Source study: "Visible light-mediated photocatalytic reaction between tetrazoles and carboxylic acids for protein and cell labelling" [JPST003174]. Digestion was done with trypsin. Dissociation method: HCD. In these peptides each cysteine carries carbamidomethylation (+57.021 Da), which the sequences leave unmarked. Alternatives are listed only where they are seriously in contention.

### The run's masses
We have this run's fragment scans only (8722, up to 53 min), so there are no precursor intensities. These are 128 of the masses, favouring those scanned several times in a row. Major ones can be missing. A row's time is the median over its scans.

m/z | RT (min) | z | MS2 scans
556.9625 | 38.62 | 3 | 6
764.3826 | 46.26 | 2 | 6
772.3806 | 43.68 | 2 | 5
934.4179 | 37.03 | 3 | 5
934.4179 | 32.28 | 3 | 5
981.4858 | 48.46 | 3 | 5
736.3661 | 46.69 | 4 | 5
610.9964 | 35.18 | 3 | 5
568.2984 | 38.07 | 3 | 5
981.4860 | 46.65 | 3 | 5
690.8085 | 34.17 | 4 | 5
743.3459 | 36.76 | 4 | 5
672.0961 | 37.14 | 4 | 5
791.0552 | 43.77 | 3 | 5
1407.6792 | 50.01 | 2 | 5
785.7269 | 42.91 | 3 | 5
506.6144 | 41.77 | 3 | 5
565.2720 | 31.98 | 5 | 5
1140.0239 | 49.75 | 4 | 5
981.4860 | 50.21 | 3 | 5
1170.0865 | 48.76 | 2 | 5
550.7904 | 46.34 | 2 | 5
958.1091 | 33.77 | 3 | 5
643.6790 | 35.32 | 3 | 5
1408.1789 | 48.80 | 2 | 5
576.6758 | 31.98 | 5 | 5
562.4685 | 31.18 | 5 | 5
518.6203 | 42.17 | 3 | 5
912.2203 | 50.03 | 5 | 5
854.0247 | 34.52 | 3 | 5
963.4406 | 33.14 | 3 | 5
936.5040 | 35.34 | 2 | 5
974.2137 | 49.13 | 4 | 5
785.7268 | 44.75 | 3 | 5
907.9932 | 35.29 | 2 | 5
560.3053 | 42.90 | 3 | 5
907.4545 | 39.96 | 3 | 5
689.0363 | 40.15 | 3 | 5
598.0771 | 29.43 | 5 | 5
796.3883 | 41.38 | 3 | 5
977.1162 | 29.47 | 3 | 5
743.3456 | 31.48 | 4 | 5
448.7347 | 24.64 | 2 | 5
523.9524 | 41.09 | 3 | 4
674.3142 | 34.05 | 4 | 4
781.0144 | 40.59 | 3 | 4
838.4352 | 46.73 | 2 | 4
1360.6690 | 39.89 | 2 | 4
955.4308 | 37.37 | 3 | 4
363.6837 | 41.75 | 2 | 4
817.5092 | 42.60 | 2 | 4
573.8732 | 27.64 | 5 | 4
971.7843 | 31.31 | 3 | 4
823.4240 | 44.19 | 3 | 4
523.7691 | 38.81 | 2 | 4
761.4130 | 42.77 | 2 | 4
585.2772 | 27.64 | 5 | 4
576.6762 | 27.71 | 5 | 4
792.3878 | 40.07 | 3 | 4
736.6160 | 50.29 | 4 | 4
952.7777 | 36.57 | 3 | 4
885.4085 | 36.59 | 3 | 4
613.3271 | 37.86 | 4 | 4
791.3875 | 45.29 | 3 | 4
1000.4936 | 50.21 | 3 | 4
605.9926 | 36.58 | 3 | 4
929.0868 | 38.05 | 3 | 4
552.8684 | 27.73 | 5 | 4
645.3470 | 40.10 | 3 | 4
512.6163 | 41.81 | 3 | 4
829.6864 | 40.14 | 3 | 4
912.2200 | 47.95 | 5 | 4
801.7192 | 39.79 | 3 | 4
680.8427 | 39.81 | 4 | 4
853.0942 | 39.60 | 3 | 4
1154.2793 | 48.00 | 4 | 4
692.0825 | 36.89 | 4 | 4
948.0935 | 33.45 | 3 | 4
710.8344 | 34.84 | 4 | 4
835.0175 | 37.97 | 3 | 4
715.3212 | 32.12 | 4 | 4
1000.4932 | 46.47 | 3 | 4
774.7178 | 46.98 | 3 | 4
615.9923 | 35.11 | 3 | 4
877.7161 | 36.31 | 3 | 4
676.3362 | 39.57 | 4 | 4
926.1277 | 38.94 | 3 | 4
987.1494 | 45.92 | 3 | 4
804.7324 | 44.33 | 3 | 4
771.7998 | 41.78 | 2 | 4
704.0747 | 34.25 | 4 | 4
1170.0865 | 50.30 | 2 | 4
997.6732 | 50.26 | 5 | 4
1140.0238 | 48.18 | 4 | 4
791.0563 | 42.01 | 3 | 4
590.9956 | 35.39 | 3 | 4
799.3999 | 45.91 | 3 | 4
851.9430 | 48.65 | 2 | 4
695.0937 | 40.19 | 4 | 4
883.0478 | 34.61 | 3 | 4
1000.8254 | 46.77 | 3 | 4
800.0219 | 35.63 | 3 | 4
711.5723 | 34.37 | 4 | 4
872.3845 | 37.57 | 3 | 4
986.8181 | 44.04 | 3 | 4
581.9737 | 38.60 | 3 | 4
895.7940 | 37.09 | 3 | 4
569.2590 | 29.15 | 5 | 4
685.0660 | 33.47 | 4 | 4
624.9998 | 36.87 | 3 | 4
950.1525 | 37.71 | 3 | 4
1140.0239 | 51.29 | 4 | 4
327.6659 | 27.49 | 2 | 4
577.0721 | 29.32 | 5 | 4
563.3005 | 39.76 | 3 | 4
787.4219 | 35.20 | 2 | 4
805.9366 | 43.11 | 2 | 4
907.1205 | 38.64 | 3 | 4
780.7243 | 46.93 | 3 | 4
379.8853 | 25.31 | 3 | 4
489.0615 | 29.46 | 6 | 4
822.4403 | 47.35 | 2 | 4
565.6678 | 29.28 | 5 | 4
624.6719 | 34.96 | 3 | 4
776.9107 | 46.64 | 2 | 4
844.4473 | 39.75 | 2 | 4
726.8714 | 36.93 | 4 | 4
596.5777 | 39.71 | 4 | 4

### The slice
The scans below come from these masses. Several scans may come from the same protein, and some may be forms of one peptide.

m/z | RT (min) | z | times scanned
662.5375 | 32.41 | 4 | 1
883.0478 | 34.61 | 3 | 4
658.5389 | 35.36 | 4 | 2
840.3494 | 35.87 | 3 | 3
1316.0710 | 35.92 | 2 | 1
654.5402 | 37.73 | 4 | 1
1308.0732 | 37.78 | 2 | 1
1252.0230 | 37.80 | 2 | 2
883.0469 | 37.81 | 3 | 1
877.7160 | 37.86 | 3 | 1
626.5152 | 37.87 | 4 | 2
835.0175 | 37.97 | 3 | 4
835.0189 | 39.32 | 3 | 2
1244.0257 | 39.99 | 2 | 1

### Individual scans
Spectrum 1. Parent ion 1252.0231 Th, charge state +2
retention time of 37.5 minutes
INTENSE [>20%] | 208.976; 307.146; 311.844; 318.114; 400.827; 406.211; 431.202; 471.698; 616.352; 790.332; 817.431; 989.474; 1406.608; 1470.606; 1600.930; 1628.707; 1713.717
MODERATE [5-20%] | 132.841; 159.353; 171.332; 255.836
Peptide candidates:
1. DAMICAGASGVSSCM[+15.9949]GDSGGPLVCK (strong)
Source protein: Chymotrypsinogen A (P00766, Bos taurus)
Explained peaks: y2 307.146, b3 318.114, y3 406.211, b4 431.202, y5 616.352, b8 790.332, y8 817.431, y10 989.474, y14-CH4SO 1406.608, y14 1470.606, y17 1713.717

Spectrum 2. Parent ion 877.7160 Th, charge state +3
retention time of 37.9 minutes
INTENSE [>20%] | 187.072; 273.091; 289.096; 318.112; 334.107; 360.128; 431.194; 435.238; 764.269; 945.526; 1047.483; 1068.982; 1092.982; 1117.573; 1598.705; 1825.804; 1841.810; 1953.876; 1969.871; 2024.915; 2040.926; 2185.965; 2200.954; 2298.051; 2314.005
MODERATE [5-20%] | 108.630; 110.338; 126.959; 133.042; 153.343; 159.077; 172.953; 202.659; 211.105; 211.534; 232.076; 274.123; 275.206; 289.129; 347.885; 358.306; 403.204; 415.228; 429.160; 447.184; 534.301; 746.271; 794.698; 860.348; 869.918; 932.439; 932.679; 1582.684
Relative to scan 1, this peptide measures about 128.09 Da heavier. Shifted by that mass: scan 1's y2 to 435.238 (y3 here), y3 to 534.301 (y4 here), y8 to 945.526 (y9 here), y10 to 1117.573 (y11 here).
Peptide candidates:
1. DAM[+15.9949]ICAGASGVSSCMGDSGGPLVCKK (weak)
2. DAMICAGASGVSSCM[+15.9949]GDSGGPLVCKK (very weak)
The doubt is over which residue is modified.
Source protein: Chymotrypsinogen A (P00766, Bos taurus)
Explained peaks (top candidate): imm C(cam) 133.042, a2 159.077, b2 187.072, y2 275.206, internal-CAG 289.096, b3 334.107, y3 435.238, b4 447.184, y4 534.301, y9 945.526, y22++ 1092.982, y11 1117.573, y15 1582.684, y18 1825.804, y20 1953.876, y21 2024.915, y23 2298.051

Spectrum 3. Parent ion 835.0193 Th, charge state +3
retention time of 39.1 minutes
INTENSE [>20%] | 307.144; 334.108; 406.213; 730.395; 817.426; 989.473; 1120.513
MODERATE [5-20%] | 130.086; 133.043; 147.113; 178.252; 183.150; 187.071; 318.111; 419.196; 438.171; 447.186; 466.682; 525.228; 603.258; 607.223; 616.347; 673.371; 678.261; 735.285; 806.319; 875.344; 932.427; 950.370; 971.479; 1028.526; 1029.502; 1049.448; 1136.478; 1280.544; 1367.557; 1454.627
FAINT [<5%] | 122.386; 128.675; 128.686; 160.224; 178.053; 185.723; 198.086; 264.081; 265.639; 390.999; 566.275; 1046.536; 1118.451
Same neutral mass as scan 1, at another charge, but 2 min later. A modification may sit on another residue here, which would move the fragments between the two sites. The peaks in common include scan 1's y2, y3, y5, y8 and y10.
Peptide candidates:
1. DAM[+15.9949]ICAGASGVSSCMGDSGGPLVCK (very strong)
Source protein: Chymotrypsinogen A (P00766, Bos taurus)
Explained peaks: y1-NH3 130.086, imm C(cam) 133.043, y1 147.113, b2 187.071, y2 307.144, b3 334.108, y3 406.213, a4 419.196, b4 447.186, b5 607.223, y5 616.347, y6 673.371, b6 678.261, y7 730.395, b7 735.285, b8 806.319, y8 817.426, b9-H2O 875.344, b10 950.370, y10 989.473, b11 1049.448, b12-H2O 1118.451, y11 1120.513, b12 1136.478, y12 1280.544, y14 1454.627

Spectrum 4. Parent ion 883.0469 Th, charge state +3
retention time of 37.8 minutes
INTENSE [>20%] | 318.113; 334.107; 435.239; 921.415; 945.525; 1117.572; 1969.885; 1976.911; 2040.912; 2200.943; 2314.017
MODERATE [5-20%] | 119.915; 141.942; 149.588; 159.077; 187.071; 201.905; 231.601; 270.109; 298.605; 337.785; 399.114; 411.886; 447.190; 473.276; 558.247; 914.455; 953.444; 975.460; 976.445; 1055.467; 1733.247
Relative to scan 3, the neutral mass is about 144.08 Da heavier. Recurring here: that scan's b2, b3 and b4.
Peptide candidates:
1. DAM[+15.9949]ICAGASGVSSCM[+15.9949]GDSGGPLVCKK (strong)
Source protein: Chymotrypsinogen A (P00766, Bos taurus)
Explained peaks: a2 159.077, b2 187.071, b3-CH4SO 270.109, b3 334.107, y3 435.239, b4 447.190, y18++ 921.415, y9 945.525, y20-H2O++ 976.445, y11 1117.572, y20 1969.885, y21-CH4SO 1976.911, y21 2040.912, y22 2200.943, y23 2314.017

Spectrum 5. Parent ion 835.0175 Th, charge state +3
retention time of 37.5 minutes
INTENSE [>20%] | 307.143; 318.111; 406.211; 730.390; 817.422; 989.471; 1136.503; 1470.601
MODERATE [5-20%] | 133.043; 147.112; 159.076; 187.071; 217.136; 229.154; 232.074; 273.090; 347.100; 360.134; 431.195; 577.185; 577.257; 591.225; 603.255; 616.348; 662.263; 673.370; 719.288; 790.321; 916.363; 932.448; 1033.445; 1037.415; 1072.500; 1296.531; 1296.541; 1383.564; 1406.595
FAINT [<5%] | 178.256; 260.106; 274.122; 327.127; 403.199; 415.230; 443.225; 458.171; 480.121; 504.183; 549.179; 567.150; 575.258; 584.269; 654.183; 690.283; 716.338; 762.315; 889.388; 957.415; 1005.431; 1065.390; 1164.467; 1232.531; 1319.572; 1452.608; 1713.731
The same neutral mass as scan 1, in a different charge state and at about the same time. The peaks in common include scan 1's b8, y2, y3, y5, y8, y10, y14 and y17.
Peptide candidates:
1. DAMICAGASGVSSCM[+15.9949]GDSGGPLVCK (very strong)
Source protein: Chymotrypsinogen A (P00766, Bos taurus)
Explained peaks: imm C(cam) 133.043, y1 147.112, a2 159.076, b2 187.071, internal-CA 232.074, internal-VC 260.106, internal-IC 274.122, y2 307.143, b3 318.111, internal-CAGA 360.134, a4 403.199, y3 406.211, b4 431.195, internal-CM[+15.9949]GD 480.121, b5 591.225, y5 616.348, b6 662.263, y6 673.370, b7 719.288, y7 730.390, b8 790.321, y8 817.422, b10-H2O 916.363, y9 932.448, y10 989.471, b11 1033.445, y11 1136.503, y12-CH4SO 1232.531, y12 1296.541, y13-CH4SO 1319.572, y13 1383.564, y14-CH4SO 1406.595, y14 1470.601, y17 1713.731

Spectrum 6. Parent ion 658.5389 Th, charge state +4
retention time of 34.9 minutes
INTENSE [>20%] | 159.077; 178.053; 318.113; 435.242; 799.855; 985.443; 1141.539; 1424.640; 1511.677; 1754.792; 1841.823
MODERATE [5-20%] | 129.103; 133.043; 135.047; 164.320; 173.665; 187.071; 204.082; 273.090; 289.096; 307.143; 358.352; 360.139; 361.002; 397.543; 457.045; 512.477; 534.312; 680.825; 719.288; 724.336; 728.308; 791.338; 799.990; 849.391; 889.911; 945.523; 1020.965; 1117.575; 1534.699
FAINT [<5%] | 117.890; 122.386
Against scan 4, this peptide measures about 15.99 Da lighter. Shared peaks include scan 4's b2, y3, y9 and y11. Moved by the same mass: scan 4's b3 to 318.113.
Peptide candidates:
1. DAMICAGASGVSSCM[+15.9949]GDSGGPLVCKK (very strong)
Source protein: Chymotrypsinogen A (P00766, Bos taurus)
Explained peaks: y1-H2O 129.103, imm C(cam) 133.043, a2 159.077, b2 187.071, internal-CAG 289.096, b3 318.113, y3 435.242, y4 534.312, b7 719.288, y15-NH3++ 791.338, y15++ 799.855, y16++ 849.391, y9 945.523, y20++ 985.443, y21++ 1020.965, y11 1117.575, y13 1424.640, y14 1511.677, y15-CH4SO 1534.699, y17 1754.792, y18 1841.823

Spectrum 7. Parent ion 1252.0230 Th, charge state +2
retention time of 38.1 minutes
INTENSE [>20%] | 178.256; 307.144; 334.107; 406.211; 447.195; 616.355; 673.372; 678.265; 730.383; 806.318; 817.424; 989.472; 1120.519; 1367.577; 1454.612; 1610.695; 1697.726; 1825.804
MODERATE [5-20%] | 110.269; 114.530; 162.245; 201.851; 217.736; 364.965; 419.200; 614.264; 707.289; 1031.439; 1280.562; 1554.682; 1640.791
The same precursor as scan 1. A modification may sit on another residue here, which would move the fragments between the two sites. Recurring here: scan 1's y2, y3, y5, y8 and y10.
Peptide candidates:
1. DAM[+15.9949]ICAGASGVSSCMGDSGGPLVCK (very strong)
Source protein: Chymotrypsinogen A (P00766, Bos taurus)
Explained peaks: y2 307.144, b3 334.107, y3 406.211, a4 419.200, b4 447.195, b6-CH4SO 614.264, y5 616.355, y6 673.372, b6 678.265, y7 730.383, b8 806.318, y8 817.424, y10 989.472, b11-H2O 1031.439, y11 1120.519, y12 1280.562, y13 1367.577, y14 1454.612, y16 1610.695, y17 1697.726, y19 1825.804

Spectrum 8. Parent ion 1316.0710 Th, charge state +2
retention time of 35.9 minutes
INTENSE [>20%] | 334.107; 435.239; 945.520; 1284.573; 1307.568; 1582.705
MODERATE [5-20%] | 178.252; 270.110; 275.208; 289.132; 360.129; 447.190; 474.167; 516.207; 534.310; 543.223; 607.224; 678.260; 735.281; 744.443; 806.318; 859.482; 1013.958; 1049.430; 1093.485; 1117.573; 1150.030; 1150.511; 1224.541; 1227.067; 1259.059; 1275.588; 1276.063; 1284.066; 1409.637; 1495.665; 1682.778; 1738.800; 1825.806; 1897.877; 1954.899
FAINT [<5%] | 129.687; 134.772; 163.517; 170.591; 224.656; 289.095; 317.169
Same neutral mass as scan 6, in a different charge state. A modification may sit on another residue here, which would move the fragments between the two sites. Recurring here: that scan's y3, y4, y9 and y11.
Peptide candidates:
1. DAM[+15.9949]ICAGASGVSSCMGDSGGPLVCKK (very strong)
Source protein: Chymotrypsinogen A (P00766, Bos taurus)
Explained peaks: b3-CH4SO 270.110, y2 275.208, internal-CAG 289.095, internal-CK 289.132, b3 334.107, y3 435.239, b4 447.190, y4 534.310, b5-CH4SO 543.223, b5 607.224, b6 678.260, b7 735.281, y6 744.443, b8 806.318, y9 945.520, b11 1049.430, y11 1117.573, p-CH4SO++ 1284.066, p-NH3++ 1307.568, y14 1495.665, y15 1582.705, y17 1738.800, y18 1825.806

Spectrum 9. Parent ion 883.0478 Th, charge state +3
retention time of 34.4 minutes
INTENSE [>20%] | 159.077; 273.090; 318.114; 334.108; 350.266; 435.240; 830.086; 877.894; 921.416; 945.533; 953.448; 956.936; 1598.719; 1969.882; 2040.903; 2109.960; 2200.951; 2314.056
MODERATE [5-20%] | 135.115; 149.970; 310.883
Same precursor as scan 4, but 3 min earlier. Recurring here: that scan's b3, y3, y18++, y20, y22 and y23.
Peptide candidates:
1. DAM[+15.9949]ICAGASGVSSCM[+15.9949]GDSGGPLVCKK (strong)
Source protein: Chymotrypsinogen A (P00766, Bos taurus)
Explained peaks: a2 159.077, b3 334.108, y3 435.240, y17++ 877.894, y18++ 921.416, y19++ 956.936, y20 1969.882, y22 2200.951, y23 2314.056

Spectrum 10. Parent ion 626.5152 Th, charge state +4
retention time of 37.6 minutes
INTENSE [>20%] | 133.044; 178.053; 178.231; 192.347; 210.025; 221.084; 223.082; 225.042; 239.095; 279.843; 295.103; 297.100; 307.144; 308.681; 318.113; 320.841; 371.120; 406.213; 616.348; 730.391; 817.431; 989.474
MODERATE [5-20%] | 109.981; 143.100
The same neutral mass as scan 1, in a different charge state and at about the same time. Shared peaks include scan 1's b3, y2, y3, y5, y8 and y10.
Peptide candidates:
1. DAMICAGASGVSSCM[+15.9949]GDSGGPLVCK (strong)
Source protein: Chymotrypsinogen A (P00766, Bos taurus)
Explained peaks: imm C(cam) 133.044, y2 307.144, y5++ 308.681, b3 318.113, y3 406.213, y5 616.348, y7 730.391, y8 817.431, y10 989.474

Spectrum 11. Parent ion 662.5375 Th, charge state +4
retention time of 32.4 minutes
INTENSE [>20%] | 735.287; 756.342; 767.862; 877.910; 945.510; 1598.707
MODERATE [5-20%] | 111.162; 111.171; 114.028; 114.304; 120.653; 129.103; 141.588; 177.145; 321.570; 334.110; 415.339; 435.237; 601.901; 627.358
The same neutral mass as scan 9, in a different charge state, but 2 min earlier. The peaks in common include scan 9's b3, y3 and y17++.
Peptide candidates:
1. DAM[+15.9949]ICAGASGVSSCM[+15.9949]GDSGGPLVCKK (strong)
Source protein: Chymotrypsinogen A (P00766, Bos taurus)
Explained peaks: y1-H2O 129.103, b3 334.110, y3 435.237, b7 735.287, y14++ 756.342, y17++ 877.910, y15 1598.707

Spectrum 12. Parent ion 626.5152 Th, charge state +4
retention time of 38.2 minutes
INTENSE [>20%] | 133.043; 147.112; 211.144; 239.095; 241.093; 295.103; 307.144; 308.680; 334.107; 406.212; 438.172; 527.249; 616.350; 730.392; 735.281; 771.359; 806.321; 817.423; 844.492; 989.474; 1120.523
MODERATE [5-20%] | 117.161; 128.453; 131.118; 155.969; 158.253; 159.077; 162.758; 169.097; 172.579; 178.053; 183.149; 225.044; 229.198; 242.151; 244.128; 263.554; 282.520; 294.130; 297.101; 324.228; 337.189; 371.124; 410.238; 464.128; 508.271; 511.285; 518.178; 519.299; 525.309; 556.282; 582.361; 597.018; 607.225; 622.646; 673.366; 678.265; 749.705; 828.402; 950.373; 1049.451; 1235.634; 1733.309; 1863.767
Same precursor as scan 10. A modification may sit on another residue here, which would move the fragments between the two sites. Recurring here: that scan's y2, y3, y5, y5++, y7, y8 and y10.
Peptide candidates:
1. DAM[+15.9949]ICAGASGVSSCMGDSGGPLVCK (very strong)
Source protein: Chymotrypsinogen A (P00766, Bos taurus)
Explained peaks: imm C(cam) 133.043, y1 147.112, a2 159.077, internal-PL-CO 183.149, internal-PL 211.144, internal-SGV 244.128, y2 307.144, y5++ 308.680, b3 334.107, y6++ 337.189, y3 406.212, internal-CMGD 464.128, y4 519.299, b5 607.225, y5 616.350, y6 673.366, b6 678.265, y7 730.392, b7 735.281, b8 806.321, y8 817.423, b10 950.373, y10 989.474, b11 1049.451, y11 1120.523

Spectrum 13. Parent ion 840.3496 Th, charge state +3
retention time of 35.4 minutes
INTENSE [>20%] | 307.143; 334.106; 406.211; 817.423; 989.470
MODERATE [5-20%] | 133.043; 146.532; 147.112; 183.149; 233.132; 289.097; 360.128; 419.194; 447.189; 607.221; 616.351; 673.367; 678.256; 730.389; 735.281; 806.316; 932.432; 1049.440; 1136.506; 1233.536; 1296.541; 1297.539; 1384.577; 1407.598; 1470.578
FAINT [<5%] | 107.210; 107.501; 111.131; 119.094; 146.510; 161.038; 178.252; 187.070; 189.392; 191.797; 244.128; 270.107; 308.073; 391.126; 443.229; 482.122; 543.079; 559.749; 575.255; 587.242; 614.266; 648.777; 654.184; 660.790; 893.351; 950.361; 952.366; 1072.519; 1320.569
Against scan 3, the neutral mass is about 15.99 Da heavier. Recurring here: that scan's y1, y2, y3, y5, y6, y7, y8 and y10. Moved by the same mass: that scan's y11 to 1136.506, y12 to 1296.541.
Peptide candidates:
1. DAM[+15.9949]ICAGASGVSSCM[+15.9949]GDSGGPLVCK (very strong)
Source protein: Chymotrypsinogen A (P00766, Bos taurus)
Explained peaks: imm C(cam) 133.043, y1 147.112, b2 187.070, internal-SGV 244.128, b3-CH4SO 270.107, internal-CAG 289.097, y2 307.143, internal-CM[+15.9949] 308.073, b3 334.106, y3 406.211, a4 419.194, b4 447.189, y11-H2O++ 559.749, b5 607.221, y5 616.351, y12++ 648.777, y6 673.367, b6 678.256, y7 730.389, b7 735.281, b8 806.316, y8 817.423, b9 893.351, y9 932.432, b10 950.361, y10 989.470, b11 1049.440, y11 1136.506, y12 1296.541, y14 1470.578

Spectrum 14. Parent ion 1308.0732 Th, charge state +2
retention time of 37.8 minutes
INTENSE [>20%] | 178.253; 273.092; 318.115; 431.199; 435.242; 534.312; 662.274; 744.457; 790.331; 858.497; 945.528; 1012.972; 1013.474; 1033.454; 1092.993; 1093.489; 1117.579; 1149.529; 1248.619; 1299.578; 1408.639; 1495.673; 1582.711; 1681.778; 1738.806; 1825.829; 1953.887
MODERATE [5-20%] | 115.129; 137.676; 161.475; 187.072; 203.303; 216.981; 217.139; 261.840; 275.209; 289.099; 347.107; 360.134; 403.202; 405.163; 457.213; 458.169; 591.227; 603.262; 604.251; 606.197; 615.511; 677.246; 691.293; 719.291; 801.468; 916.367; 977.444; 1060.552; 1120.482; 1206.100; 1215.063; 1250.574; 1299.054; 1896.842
Compared with scan 6, this peptide measures about 15.99 Da lighter. The peaks in common include that scan's b2, b3, b7, y3, y4, y9 and y11. Shifted by that mass, divided by the ion's charge: that scan's y13 to 1408.639, y14 to 1495.673, y17 to 1738.806, y18 to 1825.829, y20++ to 977.444.
Peptide candidates:
1. DAMICAGASGVSSCMGDSGGPLVCKK (very strong)
Source protein: Chymotrypsinogen A (P00766, Bos taurus)
Explained peaks: b2 187.072, y2 275.209, internal-CAG 289.099, b3 318.115, internal-CAGA 360.134, a4 403.202, internal-MIC 405.163, b4 431.199, y3 435.242, y4 534.312, b5 591.227, b6 662.274, a7 691.293, b7 719.291, y6 744.457, b8 790.331, y7 801.468, y8 858.497, b10-H2O 916.367, y9 945.528, y20++ 977.444, y21++ 1012.972, y21++ iso1 1013.474, b11 1033.454, y10 1060.552, y22++ 1092.993, y22++ iso1 1093.489, y11 1117.579, b12 1120.482, y23++ 1149.529, y24++ 1215.063, y12 1248.619, y25++ 1250.574, p-H2O++ 1299.054, p-NH3++ 1299.578, y13 1408.639, y14 1495.673, y15 1582.711, y16 1681.778, y17 1738.806, y18 1825.829, y19 1896.842, y20 1953.887

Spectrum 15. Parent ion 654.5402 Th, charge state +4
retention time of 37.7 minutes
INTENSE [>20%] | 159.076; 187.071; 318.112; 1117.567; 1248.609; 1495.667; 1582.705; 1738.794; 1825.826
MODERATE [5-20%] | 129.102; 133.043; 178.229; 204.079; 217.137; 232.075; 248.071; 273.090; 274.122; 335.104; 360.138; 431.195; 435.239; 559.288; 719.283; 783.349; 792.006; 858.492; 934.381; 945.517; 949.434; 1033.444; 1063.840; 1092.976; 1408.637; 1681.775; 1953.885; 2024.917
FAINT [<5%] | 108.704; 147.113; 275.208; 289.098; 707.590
Same neutral mass as scan 14, at another charge and at about the same time. The peaks in common include that scan's y13, y14, y15, y16, y17, y18, y20 and y22++.
Peptide candidates:
1. DAMICAGASGVSSCMGDSGGPLVCKK (very strong)
Source protein: Chymotrypsinogen A (P00766, Bos taurus)
Explained peaks: y1-H2O 129.102, imm C(cam) 133.043, y1 147.113, a2 159.076, b2 187.071, internal-CA-CO 204.079, internal-CA 232.075, internal-SC 248.071, internal-IC 274.122, y2 275.208, internal-CAG 289.098, b3 318.112, internal-SSC 335.104, b4 431.195, y3 435.239, y11++ 559.288, b7 719.283, y15-NH3++ 783.349, y8 858.492, b10 934.381, y9 945.517, b11 1033.444, y22++ 1092.976, y11 1117.567, y12 1248.609, y13 1408.637, y14 1495.667, y15 1582.705, y16 1681.775, y17 1738.794, y18 1825.826, y20 1953.885, y21 2024.917

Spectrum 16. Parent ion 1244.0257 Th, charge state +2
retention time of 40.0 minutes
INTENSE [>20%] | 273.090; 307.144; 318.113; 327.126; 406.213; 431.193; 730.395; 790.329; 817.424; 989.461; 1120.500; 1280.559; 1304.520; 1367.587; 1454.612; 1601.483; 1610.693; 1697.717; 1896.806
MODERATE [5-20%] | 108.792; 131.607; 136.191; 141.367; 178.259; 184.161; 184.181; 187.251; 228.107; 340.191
Compared with scan 5, this peptide measures about 15.99 Da lighter. The peaks in common include that scan's b3, b4, b8, y2, y3, y7, y8 and y10. Shifted by that mass: scan 5's y11 to 1120.500, y12 to 1280.559, y13 to 1367.587, y14 to 1454.612, y17 to 1697.717.
Peptide candidates:
1. DAMICAGASGVSSCMGDSGGPLVCK (very strong)
Source protein: Chymotrypsinogen A (P00766, Bos taurus)
Explained peaks: y2 307.144, b3 318.113, y3 406.213, b4 431.193, y7 730.395, b8 790.329, y8 817.424, y10 989.461, y11 1120.500, y12 1280.559, y13 1367.587, y14 1454.612, y16 1610.693, y17 1697.717, y20 1896.806

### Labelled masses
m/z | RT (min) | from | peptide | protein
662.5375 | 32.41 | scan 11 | DAM[+15.9949]ICAGASGVSSCM[+15.9949]GDSGGPLVCKK | Chymotrypsinogen A (P00766)
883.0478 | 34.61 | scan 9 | DAM[+15.9949]ICAGASGVSSCM[+15.9949]GDSGGPLVCKK | Chymotrypsinogen A (P00766)
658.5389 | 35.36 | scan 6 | DAMICAGASGVSSCM[+15.9949]GDSGGPLVCKK | Chymotrypsinogen A (P00766)
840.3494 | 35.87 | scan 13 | DAM[+15.9949]ICAGASGVSSCM[+15.9949]GDSGGPLVCK | Chymotrypsinogen A (P00766)
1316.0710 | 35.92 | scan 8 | DAM[+15.9949]ICAGASGVSSCMGDSGGPLVCKK | Chymotrypsinogen A (P00766)
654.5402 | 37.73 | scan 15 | DAMICAGASGVSSCMGDSGGPLVCKK | Chymotrypsinogen A (P00766)
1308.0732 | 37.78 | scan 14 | DAMICAGASGVSSCMGDSGGPLVCKK | Chymotrypsinogen A (P00766)
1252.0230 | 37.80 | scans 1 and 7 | DAM[+15.9949]ICAGASGVSSCMGDSGGPLVCK | Chymotrypsinogen A (P00766)
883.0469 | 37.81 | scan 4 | DAM[+15.9949]ICAGASGVSSCM[+15.9949]GDSGGPLVCKK | Chymotrypsinogen A (P00766)
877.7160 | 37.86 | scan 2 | DAM[+15.9949]ICAGASGVSSCMGDSGGPLVCKK (site uncertain) | Chymotrypsinogen A (P00766)
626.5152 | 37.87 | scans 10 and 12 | DAM[+15.9949]ICAGASGVSSCMGDSGGPLVCK | Chymotrypsinogen A (P00766)
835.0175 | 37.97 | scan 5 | DAMICAGASGVSSCM[+15.9949]GDSGGPLVCK | Chymotrypsinogen A (P00766)
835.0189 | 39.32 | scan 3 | DAM[+15.9949]ICAGASGVSSCMGDSGGPLVCK | Chymotrypsinogen A (P00766)
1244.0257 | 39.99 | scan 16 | DAMICAGASGVSSCMGDSGGPLVCK | Chymotrypsinogen A (P00766)

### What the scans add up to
- Scans 1, 2, 3, 4, 5, 6, 7, 8, 9, 10, 11, 12, 13, 14, 15 and 16: 2 peptides of Chymotrypsinogen A (P00766, Bos taurus). These scans cover residues 178-203 of its 245 residues.